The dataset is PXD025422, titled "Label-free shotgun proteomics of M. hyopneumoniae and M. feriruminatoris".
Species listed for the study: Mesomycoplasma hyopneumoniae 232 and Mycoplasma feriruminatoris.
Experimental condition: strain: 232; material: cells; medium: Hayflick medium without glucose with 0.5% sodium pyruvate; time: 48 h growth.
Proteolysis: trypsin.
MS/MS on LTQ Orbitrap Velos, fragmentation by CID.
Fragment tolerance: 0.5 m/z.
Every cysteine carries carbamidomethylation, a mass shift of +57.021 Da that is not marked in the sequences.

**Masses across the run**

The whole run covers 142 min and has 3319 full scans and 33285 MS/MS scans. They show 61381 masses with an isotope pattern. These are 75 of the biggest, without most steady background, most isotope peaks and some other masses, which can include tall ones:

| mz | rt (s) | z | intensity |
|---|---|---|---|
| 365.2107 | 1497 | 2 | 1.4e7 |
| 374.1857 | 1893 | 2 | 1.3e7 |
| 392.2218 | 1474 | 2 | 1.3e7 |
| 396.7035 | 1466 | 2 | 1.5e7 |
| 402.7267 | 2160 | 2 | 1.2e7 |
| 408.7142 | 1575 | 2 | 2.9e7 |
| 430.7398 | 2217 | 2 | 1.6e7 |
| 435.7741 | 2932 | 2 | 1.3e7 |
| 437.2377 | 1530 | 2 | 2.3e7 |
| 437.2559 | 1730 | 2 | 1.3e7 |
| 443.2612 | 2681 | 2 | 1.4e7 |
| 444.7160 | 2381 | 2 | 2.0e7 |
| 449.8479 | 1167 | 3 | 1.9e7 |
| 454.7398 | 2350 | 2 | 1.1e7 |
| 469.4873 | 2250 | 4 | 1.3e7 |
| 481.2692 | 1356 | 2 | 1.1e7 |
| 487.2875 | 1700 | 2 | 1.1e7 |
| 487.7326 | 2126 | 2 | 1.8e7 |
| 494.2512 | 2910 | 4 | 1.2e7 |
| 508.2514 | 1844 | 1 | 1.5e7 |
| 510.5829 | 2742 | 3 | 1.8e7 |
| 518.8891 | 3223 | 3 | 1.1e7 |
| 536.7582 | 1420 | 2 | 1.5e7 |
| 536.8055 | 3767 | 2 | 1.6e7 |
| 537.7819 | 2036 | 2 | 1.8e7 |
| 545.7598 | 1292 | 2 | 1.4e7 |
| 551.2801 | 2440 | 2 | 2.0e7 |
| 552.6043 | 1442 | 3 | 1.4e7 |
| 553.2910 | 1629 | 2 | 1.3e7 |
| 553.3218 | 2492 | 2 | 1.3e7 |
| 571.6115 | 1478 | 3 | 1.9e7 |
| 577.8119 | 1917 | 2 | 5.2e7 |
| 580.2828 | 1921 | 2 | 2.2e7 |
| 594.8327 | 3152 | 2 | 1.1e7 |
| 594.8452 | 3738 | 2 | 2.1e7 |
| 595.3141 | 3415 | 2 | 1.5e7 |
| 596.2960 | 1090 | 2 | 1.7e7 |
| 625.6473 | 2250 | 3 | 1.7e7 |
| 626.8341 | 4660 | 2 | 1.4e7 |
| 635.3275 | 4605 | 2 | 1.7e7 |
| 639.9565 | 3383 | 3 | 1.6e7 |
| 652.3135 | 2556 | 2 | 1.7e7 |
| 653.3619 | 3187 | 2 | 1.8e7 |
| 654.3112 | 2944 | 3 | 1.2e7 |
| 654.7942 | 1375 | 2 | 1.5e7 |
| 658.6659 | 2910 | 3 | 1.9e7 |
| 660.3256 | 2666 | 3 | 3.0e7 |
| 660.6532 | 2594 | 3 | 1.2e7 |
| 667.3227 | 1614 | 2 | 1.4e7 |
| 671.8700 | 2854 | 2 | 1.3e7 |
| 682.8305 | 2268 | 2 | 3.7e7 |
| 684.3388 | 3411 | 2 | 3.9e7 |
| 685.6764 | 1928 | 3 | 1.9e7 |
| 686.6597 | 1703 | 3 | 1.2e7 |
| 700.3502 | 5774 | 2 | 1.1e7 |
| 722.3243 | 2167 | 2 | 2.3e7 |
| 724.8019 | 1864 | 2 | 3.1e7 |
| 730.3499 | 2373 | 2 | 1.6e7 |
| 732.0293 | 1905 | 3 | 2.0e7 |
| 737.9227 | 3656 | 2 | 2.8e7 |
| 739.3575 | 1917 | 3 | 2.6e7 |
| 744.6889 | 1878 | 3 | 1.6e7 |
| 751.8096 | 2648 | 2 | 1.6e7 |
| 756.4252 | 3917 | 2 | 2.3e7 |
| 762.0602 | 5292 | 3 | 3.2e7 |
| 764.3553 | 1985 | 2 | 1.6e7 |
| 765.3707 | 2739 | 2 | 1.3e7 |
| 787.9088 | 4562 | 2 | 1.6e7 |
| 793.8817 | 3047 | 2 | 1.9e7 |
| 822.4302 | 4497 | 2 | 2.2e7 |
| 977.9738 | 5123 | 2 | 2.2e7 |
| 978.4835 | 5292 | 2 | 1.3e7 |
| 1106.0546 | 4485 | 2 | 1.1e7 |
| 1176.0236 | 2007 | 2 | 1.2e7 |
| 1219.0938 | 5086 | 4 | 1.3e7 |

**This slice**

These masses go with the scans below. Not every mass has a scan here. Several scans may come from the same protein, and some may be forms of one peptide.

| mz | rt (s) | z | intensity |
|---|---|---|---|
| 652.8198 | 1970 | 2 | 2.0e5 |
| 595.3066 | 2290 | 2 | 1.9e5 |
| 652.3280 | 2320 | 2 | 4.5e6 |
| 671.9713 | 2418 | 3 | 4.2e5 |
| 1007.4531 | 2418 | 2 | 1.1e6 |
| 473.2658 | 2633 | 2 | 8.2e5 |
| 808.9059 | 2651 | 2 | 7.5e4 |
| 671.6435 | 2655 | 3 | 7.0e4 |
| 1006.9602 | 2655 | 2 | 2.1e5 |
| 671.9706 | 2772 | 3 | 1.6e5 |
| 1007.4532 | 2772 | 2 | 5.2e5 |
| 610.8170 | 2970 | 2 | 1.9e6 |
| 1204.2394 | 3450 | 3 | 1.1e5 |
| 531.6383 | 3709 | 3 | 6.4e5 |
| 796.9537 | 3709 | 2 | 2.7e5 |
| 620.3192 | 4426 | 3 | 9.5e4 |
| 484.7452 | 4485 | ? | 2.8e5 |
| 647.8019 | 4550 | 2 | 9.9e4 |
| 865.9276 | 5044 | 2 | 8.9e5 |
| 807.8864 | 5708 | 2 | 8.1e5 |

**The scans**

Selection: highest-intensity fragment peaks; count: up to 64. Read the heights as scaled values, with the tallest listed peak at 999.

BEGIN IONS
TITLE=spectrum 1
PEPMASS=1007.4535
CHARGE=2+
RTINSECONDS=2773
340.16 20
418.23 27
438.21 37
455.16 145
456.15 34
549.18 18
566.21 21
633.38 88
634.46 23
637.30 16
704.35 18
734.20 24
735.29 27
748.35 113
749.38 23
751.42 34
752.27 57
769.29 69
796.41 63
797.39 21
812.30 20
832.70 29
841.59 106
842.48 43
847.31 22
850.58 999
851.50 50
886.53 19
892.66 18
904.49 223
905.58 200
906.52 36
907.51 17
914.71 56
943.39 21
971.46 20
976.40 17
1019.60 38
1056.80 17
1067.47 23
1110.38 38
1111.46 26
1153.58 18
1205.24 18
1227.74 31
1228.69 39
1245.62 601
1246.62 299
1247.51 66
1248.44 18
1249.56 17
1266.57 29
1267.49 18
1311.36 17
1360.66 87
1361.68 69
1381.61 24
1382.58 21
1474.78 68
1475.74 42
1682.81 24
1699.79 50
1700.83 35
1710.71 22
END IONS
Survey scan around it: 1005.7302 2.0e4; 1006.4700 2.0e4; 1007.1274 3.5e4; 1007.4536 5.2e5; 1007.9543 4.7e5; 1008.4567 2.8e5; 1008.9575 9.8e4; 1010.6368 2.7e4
Fragment matches: y4 (418.23); y6 (633.38); y6 isotope (634.46); b6-NH3 (637.30); y7 (748.35); y7 isotope (749.38); b7-H2O (751.42); b7-NH3 (752.27); b7 (769.29); y16-H2O(2+) (841.59); y16(2+) (850.58); y9-H2O (886.53); y9 (904.49); y10 (1019.60); b10 (1110.38); b10 isotope (1111.46); y12-H2O (1227.74); y12 (1245.62); y12 isotope (1246.62); b12 (1266.57); b12 isotope (1267.49); y13 (1360.66); y13 isotope (1361.68); b13 (1381.61); b13 isotope (1382.58); y14 (1474.78); y14 isotope (1475.74); y16-NH3 (1682.81); y16 (1699.79); y16 isotope (1700.83)
Match: GEQPQNDPEN(+0.98)GVDSQLSAK
Certainty: 98%
Other candidates: none
From: Large ribosomal subunit protein uL22 (rplV, Q601K9, Mesomycoplasma hyopneumoniae)

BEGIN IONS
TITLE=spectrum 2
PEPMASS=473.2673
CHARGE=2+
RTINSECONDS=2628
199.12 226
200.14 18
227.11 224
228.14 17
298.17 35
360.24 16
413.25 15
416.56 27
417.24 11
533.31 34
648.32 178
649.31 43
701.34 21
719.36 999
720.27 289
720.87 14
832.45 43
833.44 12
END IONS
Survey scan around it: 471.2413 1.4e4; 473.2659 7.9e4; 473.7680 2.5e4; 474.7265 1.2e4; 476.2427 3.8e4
Fragment matches: a2 (199.12); b2 (227.11); b3 (298.17); b4 (413.25); y8(2+) (416.56); y5 (533.31); y6 (648.32); y6 isotope (649.31); y7-H2O (701.34); y7 (719.36); y7 isotope (720.27); y8 (832.45); y8 isotope (833.44)
Match: LLAN(+0.98)GDLTK
Certainty: 99%
Other candidates: none
From: Large ribosomal subunit protein uL15 (rplO, Q601J6, Mesomycoplasma hyopneumoniae)

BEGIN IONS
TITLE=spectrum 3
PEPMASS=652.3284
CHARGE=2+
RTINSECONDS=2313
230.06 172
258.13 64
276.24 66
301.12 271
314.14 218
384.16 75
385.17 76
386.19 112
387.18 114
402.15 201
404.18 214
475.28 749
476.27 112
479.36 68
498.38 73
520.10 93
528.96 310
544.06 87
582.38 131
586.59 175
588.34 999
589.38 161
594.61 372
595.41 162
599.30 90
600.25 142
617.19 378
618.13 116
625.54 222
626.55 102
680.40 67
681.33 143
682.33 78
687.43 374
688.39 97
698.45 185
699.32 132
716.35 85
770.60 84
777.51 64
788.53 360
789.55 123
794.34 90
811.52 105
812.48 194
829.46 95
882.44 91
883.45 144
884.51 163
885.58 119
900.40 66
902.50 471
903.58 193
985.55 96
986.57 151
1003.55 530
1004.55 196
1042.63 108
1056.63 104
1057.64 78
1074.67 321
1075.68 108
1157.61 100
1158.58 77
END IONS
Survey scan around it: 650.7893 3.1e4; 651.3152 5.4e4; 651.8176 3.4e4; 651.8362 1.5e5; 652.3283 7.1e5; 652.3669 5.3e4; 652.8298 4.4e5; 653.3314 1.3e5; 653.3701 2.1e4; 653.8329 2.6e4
Fragment matches: b2 (230.06); y2-H2O (258.13); y2 (276.24); b3 (301.12); b4-H2O (384.16); b4-NH3 (385.17); y3-H2O (386.19); y3-NH3 (387.18); b4 (402.15); y3 (404.18); y4 (475.28); y4 isotope (476.27); b5-H2O (498.38); y10-H2O(2+) (528.96); y5 (588.34); y5 isotope (589.38); b6-H2O (599.30); b6-NH3 (600.25); b6 (617.19); b6 isotope (618.13); y6 (687.43); y6 isotope (688.39); b7 (716.35); y7 (788.53); y7 isotope (789.55); b8-NH3 (812.48); b8 (829.46); b9-H2O (882.44); b9-NH3 (883.45); y8-H2O (884.51); y8-H2O isotope (885.58); b9 (900.40); y8 (902.50); y8 isotope (903.58); y9-H2O (985.55); y9 (1003.55); y9 isotope (1004.55); y10 (1074.67); y10 isotope (1075.68); b11 (1157.61); b11 isotope (1158.58)
Match: NDATNTVLAQEK
Certainty: 99%
Other candidates: none
From: Large ribosomal subunit protein uL22 (rplV, Q601K9, Mesomycoplasma hyopneumoniae)

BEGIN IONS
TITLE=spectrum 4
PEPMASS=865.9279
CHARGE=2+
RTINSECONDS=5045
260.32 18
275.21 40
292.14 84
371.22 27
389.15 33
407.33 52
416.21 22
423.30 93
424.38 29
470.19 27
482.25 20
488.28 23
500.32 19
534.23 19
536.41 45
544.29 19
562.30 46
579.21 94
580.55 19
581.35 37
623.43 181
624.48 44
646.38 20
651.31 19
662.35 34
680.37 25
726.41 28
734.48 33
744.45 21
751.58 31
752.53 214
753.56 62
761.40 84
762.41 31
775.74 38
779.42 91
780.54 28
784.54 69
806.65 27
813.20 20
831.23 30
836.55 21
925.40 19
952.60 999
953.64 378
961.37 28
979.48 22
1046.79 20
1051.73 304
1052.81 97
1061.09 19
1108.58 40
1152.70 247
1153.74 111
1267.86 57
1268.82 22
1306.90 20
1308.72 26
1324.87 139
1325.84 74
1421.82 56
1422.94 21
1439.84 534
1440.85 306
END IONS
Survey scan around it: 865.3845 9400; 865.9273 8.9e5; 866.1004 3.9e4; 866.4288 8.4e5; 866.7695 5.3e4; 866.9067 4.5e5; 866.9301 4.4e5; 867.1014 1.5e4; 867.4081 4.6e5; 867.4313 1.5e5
Fragment matches: y2 (260.32); b2-NH3 (275.21); b2 (292.14); b3-H2O (389.15); b3 (407.33); y3 (423.30); y3 isotope (424.38); y4 (536.41); b5-NH3 (562.30); b5 (579.21); y5 (623.43); y5 isotope (624.48); b6-H2O (662.35); b6 (680.37); y6-H2O (734.48); y6 (752.53); y6 isotope (753.56); b7-H2O (761.40); b7 (779.42); b7 isotope (780.54); y14(2+) (784.54); y8 (952.60); y8 isotope (953.64); b9 (979.48); y9 (1051.73); y9 isotope (1052.81); b10 (1108.58); y10 (1152.70); y10 isotope (1153.74); y11 (1267.86); y11 isotope (1268.82); b12 (1308.72); y12 (1324.87); y12 isotope (1325.84); y13-H2O (1421.82); y13-H2O isotope (1422.94); y13 (1439.84); y13 isotope (1440.85)
Match: YQDGDTVSLESLYLK
Certainty: 99%
Other candidates: none
From: Large ribosomal subunit protein uL15 (rplO, Q601J6, Mesomycoplasma hyopneumoniae)

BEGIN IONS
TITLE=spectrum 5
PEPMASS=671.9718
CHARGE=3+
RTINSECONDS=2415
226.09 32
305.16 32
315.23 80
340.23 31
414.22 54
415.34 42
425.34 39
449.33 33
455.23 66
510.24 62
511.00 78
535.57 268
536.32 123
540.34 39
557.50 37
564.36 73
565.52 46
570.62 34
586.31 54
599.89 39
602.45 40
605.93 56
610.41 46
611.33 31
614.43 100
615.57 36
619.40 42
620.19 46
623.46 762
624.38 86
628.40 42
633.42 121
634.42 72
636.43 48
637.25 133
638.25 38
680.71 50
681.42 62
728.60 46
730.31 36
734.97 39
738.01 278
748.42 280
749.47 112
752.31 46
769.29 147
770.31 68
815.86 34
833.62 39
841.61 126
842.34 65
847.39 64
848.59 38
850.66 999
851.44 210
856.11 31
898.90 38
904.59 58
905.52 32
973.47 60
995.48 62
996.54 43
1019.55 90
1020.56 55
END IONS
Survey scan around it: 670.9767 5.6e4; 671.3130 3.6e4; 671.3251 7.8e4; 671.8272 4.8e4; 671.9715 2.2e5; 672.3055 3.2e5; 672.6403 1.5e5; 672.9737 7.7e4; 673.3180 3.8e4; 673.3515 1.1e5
Same neutral mass as scan 1, in a different charge state, but 6 min earlier. Recurring here: that scan's b7, y6, y7, y9, y10 and y16(2+).
Fragment matches: y3 (305.16); b3 (315.23); b5 (540.34); y12-H2O(2+) (614.43); y12(2+) (623.46); y6 (633.42); b6-NH3 (637.25); b6-NH3 isotope (638.25); y14(2+) (738.01); y7 (748.42); y7 isotope (749.47); b7-NH3 (752.31); b7 (769.29); b7 isotope (770.31); y16-H2O(2+) (841.61); y8 (847.39); y8 isotope (848.59); y16(2+) (850.66); b17(2+) (898.90); y9 (904.59); y9 isotope (905.52); b9 (995.48); b9 isotope (996.54); y10 (1019.55); y10 isotope (1020.56)
Match: GEQPQNDPEN(+0.98)GVDSQLSAK
Certainty: 95%
Other candidates: none
From: Large ribosomal subunit protein uL22 (rplV, Q601K9, Mesomycoplasma hyopneumoniae)

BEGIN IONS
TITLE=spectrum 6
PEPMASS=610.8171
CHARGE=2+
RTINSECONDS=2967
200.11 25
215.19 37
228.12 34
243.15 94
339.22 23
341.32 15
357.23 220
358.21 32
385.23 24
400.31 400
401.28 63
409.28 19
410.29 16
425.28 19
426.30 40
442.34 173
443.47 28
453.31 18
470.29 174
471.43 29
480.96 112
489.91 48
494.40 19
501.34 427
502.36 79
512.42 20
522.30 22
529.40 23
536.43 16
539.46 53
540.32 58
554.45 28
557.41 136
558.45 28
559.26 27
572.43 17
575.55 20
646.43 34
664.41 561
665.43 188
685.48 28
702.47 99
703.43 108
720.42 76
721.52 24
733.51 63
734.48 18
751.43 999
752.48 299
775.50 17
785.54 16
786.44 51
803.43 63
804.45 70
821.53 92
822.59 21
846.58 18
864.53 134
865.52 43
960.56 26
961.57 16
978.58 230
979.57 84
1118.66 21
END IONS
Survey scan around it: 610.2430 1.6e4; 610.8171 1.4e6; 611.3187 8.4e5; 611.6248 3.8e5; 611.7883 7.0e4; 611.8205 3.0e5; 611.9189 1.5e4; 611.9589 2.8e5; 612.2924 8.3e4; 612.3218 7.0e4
Fragment matches: a2 (215.19); y2-H2O (228.12); b2 (243.15); b3-H2O (339.22); b3 (357.23); b3 isotope (358.21); y4 (400.31); y4 isotope (401.28); a4 (442.34); b4-NH3 (453.31); b4 (470.29); b4 isotope (471.43); y9-H2O(2+) (480.96); y9(2+) (489.91); y5 (501.34); y5 isotope (502.36); a5 (529.40); b5-H2O (539.46); b5-NH3 (540.32); y10(2+) (554.45); b5 (557.41); b5 isotope (558.45); y6-H2O (646.43); y6 (664.41); y6 isotope (665.43); b6-H2O (702.47); b6-NH3 (703.43); b6 (720.42); b6 isotope (721.52); y7-H2O (733.51); y7 (751.43); y7 isotope (752.48); b7-H2O (803.43); b7-NH3 (804.45); b7 (821.53); b7 isotope (822.59); y8 (864.53); y8 isotope (865.52); y9-H2O (960.56); y9 (978.58); y9 isotope (979.57)
Match: LENLSYTPGAR
Certainty: 99%
Other candidates: none
From: Large ribosomal subunit protein uL15 (rplO, Q601J6, Mesomycoplasma hyopneumoniae)

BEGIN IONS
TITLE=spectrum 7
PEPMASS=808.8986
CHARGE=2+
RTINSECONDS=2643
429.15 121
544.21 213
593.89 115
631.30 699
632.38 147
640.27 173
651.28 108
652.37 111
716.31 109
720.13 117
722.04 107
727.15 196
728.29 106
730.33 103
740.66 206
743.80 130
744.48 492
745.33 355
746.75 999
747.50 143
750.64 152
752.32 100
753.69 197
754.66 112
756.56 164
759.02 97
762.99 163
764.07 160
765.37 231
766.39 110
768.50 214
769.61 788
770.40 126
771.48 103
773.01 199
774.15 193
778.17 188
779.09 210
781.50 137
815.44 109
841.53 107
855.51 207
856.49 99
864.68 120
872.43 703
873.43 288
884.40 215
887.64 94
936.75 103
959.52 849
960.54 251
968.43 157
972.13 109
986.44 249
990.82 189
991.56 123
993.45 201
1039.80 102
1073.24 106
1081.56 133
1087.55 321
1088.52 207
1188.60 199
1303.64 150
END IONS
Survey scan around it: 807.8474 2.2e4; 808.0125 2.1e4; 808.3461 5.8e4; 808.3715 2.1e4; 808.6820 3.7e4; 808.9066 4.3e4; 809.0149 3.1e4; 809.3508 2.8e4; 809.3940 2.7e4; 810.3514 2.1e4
Fragment matches: b4 (429.15); y4 (544.21); y5 (631.30); y5 isotope (632.38); b6-H2O (640.27); y12(2+) (652.37); y6 (744.48); y14(2+) (765.37); y7 (815.44); y8 (872.43); y9 (959.52); y9 isotope (960.54); b10-H2O (968.43); b10 (986.44); y10 (1087.55); y10 isotope (1088.52); y11 (1188.60); y12 (1303.64)
Match: SPEN(+0.98)TQSGALSQQIR
Certainty: 98%
Other candidates: none
From: Large ribosomal subunit protein uL22 (rplV, Q601K9, Mesomycoplasma hyopneumoniae)

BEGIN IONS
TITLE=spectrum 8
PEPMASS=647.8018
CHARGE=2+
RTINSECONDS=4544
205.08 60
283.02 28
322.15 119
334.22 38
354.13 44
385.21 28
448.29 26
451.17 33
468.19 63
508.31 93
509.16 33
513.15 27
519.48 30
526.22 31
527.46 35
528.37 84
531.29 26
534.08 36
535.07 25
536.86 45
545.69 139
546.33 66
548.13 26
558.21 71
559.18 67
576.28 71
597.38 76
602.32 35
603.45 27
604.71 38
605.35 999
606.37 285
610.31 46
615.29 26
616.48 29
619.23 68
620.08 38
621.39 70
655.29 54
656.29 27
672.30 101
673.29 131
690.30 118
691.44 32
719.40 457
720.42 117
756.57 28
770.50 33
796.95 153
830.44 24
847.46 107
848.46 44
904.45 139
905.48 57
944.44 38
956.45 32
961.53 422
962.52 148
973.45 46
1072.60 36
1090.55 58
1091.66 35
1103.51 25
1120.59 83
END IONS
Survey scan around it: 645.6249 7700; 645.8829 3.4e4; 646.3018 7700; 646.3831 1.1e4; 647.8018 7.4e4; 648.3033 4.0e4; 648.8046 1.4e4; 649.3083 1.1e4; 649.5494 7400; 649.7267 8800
Fragment matches: b2 (205.08); y2 (322.15); b3 (334.22); b5 (448.29); y3 (508.31); y3 isotope (509.16); y9(2+) (545.69); b6-H2O (558.21); b6 (576.28); y4 (605.35); y4 isotope (606.37); b7-H2O (672.30); b7-NH3 (673.29); b7 (690.30); b7 isotope (691.44); y5 (719.40); y5 isotope (720.42); y6-NH3 (830.44); y6 (847.46); y6 isotope (848.46); y7 (904.45); y7 isotope (905.48); y8-NH3 (944.44); b9-NH3 (956.45); y8 (961.53); y8 isotope (962.52); b9 (973.45); y9-H2O (1072.60); y9 (1090.55); y9 isotope (1091.66); b10-NH3 (1103.51); b10 (1120.59)
Match: GFEGGQNPWFR
Certainty: 99%
Other candidates: none
From: Large ribosomal subunit protein uL15 (rplO, Q601J6, Mesomycoplasma hyopneumoniae)

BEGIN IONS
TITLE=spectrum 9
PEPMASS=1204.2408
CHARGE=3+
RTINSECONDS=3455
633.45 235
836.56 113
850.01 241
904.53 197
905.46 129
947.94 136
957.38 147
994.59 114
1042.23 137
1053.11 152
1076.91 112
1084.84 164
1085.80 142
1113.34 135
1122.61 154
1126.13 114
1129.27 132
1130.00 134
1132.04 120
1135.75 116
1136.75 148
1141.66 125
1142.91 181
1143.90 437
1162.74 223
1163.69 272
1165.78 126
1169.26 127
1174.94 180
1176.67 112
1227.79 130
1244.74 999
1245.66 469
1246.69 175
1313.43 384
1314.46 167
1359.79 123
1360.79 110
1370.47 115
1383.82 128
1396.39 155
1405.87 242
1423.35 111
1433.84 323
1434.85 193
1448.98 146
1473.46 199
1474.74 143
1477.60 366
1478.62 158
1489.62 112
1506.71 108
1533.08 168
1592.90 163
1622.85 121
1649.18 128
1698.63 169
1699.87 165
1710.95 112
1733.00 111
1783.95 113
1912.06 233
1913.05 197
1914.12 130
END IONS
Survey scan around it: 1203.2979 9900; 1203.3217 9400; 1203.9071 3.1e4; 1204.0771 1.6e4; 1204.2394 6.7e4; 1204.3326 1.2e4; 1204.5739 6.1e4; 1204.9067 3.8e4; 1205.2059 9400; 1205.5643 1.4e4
Compared with scan 5, the neutral mass is about 1596.81 Da heavier. Recurring here: scan 5's y6 and y9. Shifted by that mass: that scan's b3 to 1912.06 (b18 here).
Fragment matches: y6 (633.45); y9 (904.53); y9 isotope (905.46); b21(2+) (1126.13); y12 (1245.66); y12 isotope (1246.69); y24(2+) (1313.43); y25(2+) (1370.47); y26(2+) (1405.87); b27-H2O(2+) (1423.35); y27(2+) (1433.84); y14 (1474.74); y28(2+) (1477.60); b28(2+) (1489.62); y16 (1699.87); b33(2+) (1733.00); b17 (1783.95); b18 (1912.06); b18 isotope (1913.05)
Match: SPENTQSGALSQQIRGEQPQNDPEN(+0.98)GVDSQLSAK
Certainty: 85%
Other candidates: none of these [15%]
From: Large ribosomal subunit protein uL22 (rplV, Q601K9, Mesomycoplasma hyopneumoniae)

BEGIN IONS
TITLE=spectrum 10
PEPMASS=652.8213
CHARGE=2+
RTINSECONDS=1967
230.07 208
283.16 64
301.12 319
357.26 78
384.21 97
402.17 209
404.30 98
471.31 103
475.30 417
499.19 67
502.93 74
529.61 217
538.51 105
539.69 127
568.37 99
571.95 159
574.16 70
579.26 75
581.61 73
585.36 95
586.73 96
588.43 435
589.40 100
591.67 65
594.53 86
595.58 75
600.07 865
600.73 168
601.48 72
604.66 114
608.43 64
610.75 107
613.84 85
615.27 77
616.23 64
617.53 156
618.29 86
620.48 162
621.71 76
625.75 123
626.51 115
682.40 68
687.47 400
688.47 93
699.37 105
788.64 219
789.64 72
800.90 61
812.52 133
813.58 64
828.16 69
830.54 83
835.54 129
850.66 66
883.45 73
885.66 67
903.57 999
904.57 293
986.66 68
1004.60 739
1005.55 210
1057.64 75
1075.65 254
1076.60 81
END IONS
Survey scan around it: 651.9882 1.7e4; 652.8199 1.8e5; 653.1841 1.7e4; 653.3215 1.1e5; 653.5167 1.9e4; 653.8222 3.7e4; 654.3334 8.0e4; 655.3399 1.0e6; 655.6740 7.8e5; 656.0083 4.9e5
Relative to scan 3, this peptide measures about 0.99 Da heavier. The peaks in common include that scan's b2, b3, b4, y3, y4, y5, y6 and y7.
Fragment matches: b2 (230.07); b3-H2O (283.16); b3 (301.12); b4-H2O (384.21); b4 (402.17); y3 (404.30); y4 (475.30); b5-H2O (499.19); y9(2+) (502.93); y10(2+) (538.51); y5 (588.43); y5 isotope (589.40); y6 (687.47); y6 isotope (688.47); b7-H2O (699.37); y7 (788.64); y7 isotope (789.64); b8-H2O (812.52); b8-H2O isotope (813.58); b8 (830.54); b9-H2O (883.45); y8-H2O (885.66); y8 (903.57); y8 isotope (904.57); y9-H2O (986.66); y9 (1004.60); y9 isotope (1005.55); y10-H2O (1057.64); y10 (1075.65); y10 isotope (1076.60)
Match: NDATN(+0.98)TVLAQEK
Certainty: 98%
Other candidates: none
From: Large ribosomal subunit protein uL22 (rplV, Q601K9, Mesomycoplasma hyopneumoniae)

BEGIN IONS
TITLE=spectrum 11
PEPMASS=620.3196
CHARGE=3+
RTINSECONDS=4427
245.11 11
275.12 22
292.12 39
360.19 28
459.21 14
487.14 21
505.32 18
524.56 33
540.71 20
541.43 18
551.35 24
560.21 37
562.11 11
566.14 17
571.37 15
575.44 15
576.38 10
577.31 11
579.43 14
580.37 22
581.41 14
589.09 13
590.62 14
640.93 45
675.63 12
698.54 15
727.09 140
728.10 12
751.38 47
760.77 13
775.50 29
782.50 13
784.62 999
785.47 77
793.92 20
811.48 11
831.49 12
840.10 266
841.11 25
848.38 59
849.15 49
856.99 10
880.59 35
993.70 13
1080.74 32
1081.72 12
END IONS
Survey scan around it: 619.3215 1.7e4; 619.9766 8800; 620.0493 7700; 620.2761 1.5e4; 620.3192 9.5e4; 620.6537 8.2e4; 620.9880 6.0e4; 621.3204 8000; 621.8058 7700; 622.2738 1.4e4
Compared with scan 4, the neutral mass is about 128.10 Da heavier. Shared peaks include scan 4's b2. Shifted by that mass: scan 4's y3 to 551.35 (y4 here), y5 to 751.38 (y6 here), y6 to 880.59 (y7 here), y8 to 1080.74 (y9 here).
Fragment matches: b2 (292.12); y4 (551.35); y11(2+) (640.93); y13(2+) (727.09); y6 (751.38); y14-H2O(2+) (775.50); y14(2+) (784.62); y7 (880.59); y9 (1080.74); y9 isotope (1081.72)
Match: YQDGDTVSLESLYLKK
Certainty: 99%
Other candidates: none
From: Large ribosomal subunit protein uL15 (rplO, Q601J6, Mesomycoplasma hyopneumoniae)

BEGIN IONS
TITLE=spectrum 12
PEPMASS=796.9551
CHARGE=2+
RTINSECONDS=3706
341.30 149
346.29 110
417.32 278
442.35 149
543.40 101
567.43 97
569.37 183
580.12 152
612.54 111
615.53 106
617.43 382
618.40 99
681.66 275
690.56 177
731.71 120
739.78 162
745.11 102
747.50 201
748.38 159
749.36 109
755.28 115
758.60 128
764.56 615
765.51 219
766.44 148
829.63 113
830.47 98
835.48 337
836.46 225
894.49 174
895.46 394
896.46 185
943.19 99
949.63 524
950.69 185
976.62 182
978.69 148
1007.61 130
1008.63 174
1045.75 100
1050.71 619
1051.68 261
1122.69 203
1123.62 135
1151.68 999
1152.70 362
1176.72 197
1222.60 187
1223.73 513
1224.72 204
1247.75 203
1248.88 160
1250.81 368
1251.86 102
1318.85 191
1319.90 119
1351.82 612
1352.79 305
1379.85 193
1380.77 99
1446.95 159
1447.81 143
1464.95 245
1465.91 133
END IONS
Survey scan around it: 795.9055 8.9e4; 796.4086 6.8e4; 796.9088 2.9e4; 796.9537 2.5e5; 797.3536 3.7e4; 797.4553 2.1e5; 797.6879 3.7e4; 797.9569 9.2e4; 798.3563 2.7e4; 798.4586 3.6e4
Fragment matches: y3 (346.29); y4 (417.32); b4 (442.35); b5 (543.40); y6 (617.43); y6 isotope (618.40); y7-NH3 (747.50); b7 (758.60); y7 (764.56); y7 isotope (765.51); b8 (829.63); y8 (835.48); y8 isotope (836.46); y9 (949.63); y9 isotope (950.69); b9 (976.62); b10-H2O (1045.75); y10 (1050.71); y10 isotope (1051.68); y11 (1151.68); y11 isotope (1152.70); b11 (1176.72); b12 (1247.75); b12 isotope (1248.88); y12 (1250.81); y12 isotope (1251.86); b13 (1318.85); b13 isotope (1319.90); y13 (1351.82); y13 isotope (1352.79); b14 (1446.95); b14 isotope (1447.81); y14 (1464.95); y14 isotope (1465.91)
Match: KLTVTTNAFSIAAQK
Certainty: 99%
Other candidates: none
From: Large ribosomal subunit protein uL15 (rplO, Q601J6, Mesomycoplasma hyopneumoniae)

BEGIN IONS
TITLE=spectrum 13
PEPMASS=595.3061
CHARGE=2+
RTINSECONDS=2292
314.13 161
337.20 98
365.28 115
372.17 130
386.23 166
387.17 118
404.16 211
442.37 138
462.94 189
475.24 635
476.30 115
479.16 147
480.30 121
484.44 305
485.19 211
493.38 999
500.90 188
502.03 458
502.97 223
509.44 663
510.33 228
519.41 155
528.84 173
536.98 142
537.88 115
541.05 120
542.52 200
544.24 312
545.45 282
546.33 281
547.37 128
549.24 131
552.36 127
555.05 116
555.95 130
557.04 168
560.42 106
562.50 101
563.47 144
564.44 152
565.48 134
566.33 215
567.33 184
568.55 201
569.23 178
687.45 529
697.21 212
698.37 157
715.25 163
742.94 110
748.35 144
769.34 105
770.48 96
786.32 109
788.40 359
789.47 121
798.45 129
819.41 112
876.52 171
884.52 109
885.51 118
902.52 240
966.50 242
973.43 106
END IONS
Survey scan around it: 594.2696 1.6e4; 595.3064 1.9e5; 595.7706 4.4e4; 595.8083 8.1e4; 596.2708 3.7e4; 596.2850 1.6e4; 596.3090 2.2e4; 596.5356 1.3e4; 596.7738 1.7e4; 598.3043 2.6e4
Compared with scan 3, this peptide measures about 114.04 Da lighter. The peaks in common include scan 3's y3, y4, y6, y7 and y8. Moved by the same mass: scan 3's b8 to 715.25 (b7 here), b9 to 786.32 (b8 here).
Fragment matches: y3 (404.16); y4 (475.24); y4 isotope (476.30); y9-H2O(2+) (493.38); y6 (687.45); b7 (715.25); b8-NH3 (769.34); b8 (786.32); y7 (788.40); y7 isotope (789.47); y8 (902.52)
Match: DATNTVLAQEK
Certainty: 99%
Other candidates: none
From: Large ribosomal subunit protein uL22 (rplV, Q601K9, Mesomycoplasma hyopneumoniae)

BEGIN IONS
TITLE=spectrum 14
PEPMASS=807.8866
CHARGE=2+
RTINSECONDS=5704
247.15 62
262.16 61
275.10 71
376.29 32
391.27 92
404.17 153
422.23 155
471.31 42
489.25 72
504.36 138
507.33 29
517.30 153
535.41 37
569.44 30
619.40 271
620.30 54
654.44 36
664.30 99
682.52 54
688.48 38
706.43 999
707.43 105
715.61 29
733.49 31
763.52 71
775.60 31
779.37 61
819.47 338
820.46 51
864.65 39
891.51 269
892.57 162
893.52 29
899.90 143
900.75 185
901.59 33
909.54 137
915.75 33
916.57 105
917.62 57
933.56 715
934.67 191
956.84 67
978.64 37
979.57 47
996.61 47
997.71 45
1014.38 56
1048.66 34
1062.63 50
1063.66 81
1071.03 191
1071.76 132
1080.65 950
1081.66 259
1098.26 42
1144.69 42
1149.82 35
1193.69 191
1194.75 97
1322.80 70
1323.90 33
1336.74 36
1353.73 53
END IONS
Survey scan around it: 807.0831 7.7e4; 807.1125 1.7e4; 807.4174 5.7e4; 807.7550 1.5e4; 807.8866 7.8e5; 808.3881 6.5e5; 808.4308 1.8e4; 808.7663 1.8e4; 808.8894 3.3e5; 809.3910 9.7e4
Fragment matches: y2 (262.16); b2-H2O (275.10); y3 (391.27); b3-H2O (404.17); b3 (422.23); y4 (504.36); a4 (507.33); b4-H2O (517.30); b4 (535.41); y5 (619.40); y5 isotope (620.30); a5 (654.44); b5-H2O (664.30); b5 (682.52); y6-H2O (688.48); y6 (706.43); y6 isotope (707.43); b6-NH3 (779.37); y7 (819.47); y7 isotope (820.46); b7-H2O (891.51); b7-H2O isotope (892.57); b7 (909.54); y8-NH3 (916.57); y8-NH3 isotope (917.62); y8 (933.56); y8 isotope (934.67); b8-H2O (978.64); b8-NH3 (979.57); b8 (996.61); y9-H2O (1062.63); y9-NH3 (1063.66); y9 (1080.65); y9 isotope (1081.66); y10 (1193.69); y10 isotope (1194.75); y11 (1322.80); y11 isotope (1323.90); b11-NH3 (1336.74); b11 (1353.73)
Match: EYEIFNLSDLESR
Certainty: 50%
Other candidates: EYEIFNISDLESR [50%]
From: Large ribosomal subunit protein uL15 (rplO, Q601J6, Mesomycoplasma hyopneumoniae)

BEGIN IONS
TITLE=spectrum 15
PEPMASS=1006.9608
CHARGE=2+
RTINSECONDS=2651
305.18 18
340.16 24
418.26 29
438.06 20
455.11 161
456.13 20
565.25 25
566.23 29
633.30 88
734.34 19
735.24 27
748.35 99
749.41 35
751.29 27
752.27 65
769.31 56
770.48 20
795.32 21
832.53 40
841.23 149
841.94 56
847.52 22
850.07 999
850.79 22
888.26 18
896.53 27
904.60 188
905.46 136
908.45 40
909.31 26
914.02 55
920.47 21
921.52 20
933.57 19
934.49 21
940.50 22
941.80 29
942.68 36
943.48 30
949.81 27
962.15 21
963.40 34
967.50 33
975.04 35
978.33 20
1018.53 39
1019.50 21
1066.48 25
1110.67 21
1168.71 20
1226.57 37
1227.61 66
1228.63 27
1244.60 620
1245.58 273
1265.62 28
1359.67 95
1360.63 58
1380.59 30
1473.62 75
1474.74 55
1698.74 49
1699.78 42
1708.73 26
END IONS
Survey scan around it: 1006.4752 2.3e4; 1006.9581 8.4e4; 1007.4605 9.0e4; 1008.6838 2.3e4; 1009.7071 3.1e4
Relative to scan 1, the neutral mass is about 0.99 Da lighter. The peaks in common include that scan's b7, y4, y6, y7 and y9.
Fragment matches: y3 (305.18); y4 (418.26); y6 (633.30); y7 (748.35); y7 isotope (749.41); b7-H2O (751.29); b7-NH3 (752.27); b7 (769.31); b7 isotope (770.48); y16-H2O(2+) or y16-NH3(2+) (841.23); y8 (847.52); y16(2+) (850.07); y9 (904.60); y9 isotope (905.46); y17(2+) (914.02); b9-NH3 (978.33); y10 (1018.53); y10 isotope (1019.50); y12-H2O (1226.57); y12-NH3 (1227.61); y12-NH3 isotope (1228.63); y12 (1244.60); y12 isotope (1245.58); b12 (1265.62); y13 (1359.67); y13 isotope (1360.63); b13 (1380.59); y14 (1473.62); y14 isotope (1474.74); y16 (1698.74); y16 isotope (1699.78); b16 (1708.73)
Match: GEQPQNDPENGVDSQLSAK
Certainty: 99%
Other candidates: none
From: Large ribosomal subunit protein uL22 (rplV, Q601K9, Mesomycoplasma hyopneumoniae)

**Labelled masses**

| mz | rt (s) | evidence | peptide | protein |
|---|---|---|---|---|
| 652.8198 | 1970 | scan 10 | NDATN(+0.98)TVLAQEK | rplV |
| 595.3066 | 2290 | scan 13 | DATNTVLAQEK | rplV |
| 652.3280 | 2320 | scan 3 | NDATNTVLAQEK | rplV |
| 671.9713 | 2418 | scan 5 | GEQPQNDPEN(+0.98)GVDSQLSAK | rplV |
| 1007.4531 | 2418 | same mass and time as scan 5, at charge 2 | GEQPQNDPEN(+0.98)GVDSQLSAK | rplV |
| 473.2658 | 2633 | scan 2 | LLAN(+0.98)GDLTK | rplO |
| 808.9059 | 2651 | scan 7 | SPEN(+0.98)TQSGALSQQIR | rplV |
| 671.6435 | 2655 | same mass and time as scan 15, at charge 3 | GEQPQNDPENGVDSQLSAK | rplV |
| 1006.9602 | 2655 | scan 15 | GEQPQNDPENGVDSQLSAK | rplV |
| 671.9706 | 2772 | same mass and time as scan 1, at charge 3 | GEQPQNDPEN(+0.98)GVDSQLSAK | rplV |
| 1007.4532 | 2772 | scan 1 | GEQPQNDPEN(+0.98)GVDSQLSAK | rplV |
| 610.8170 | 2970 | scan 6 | LENLSYTPGAR | rplO |
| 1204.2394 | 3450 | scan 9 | SPENTQSGALSQQIRGEQPQNDPEN(+0.98)GVDSQLSAK | rplV |
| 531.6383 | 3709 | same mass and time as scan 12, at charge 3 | KLTVTTNAFSIAAQK | rplO |
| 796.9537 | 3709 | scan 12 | KLTVTTNAFSIAAQK | rplO |
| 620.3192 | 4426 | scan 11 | YQDGDTVSLESLYLKK | rplO |
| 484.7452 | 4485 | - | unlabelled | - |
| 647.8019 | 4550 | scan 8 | GFEGGQNPWFR | rplO |
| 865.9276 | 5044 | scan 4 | YQDGDTVSLESLYLK | rplO |
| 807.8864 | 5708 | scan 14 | EYEIFNLSDLESR (I or L uncertain) | rplO |

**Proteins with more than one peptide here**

- Scans 1, 3, 5, 7, 9, 10, 13 and 15: 5 peptides of Large ribosomal subunit protein uL22 (rplV, Q601K9, Mesomycoplasma hyopneumoniae). These scans cover residues 137-170 and 189-200 of its 203 residues.
- Scans 2, 4, 6, 8, 11, 12 and 14: 7 peptides of Large ribosomal subunit protein uL15 (rplO, Q601J6, Mesomycoplasma hyopneumoniae). These scans cover residues 5-15, 49-59, 73-101 and 112-135 of its 147 residues.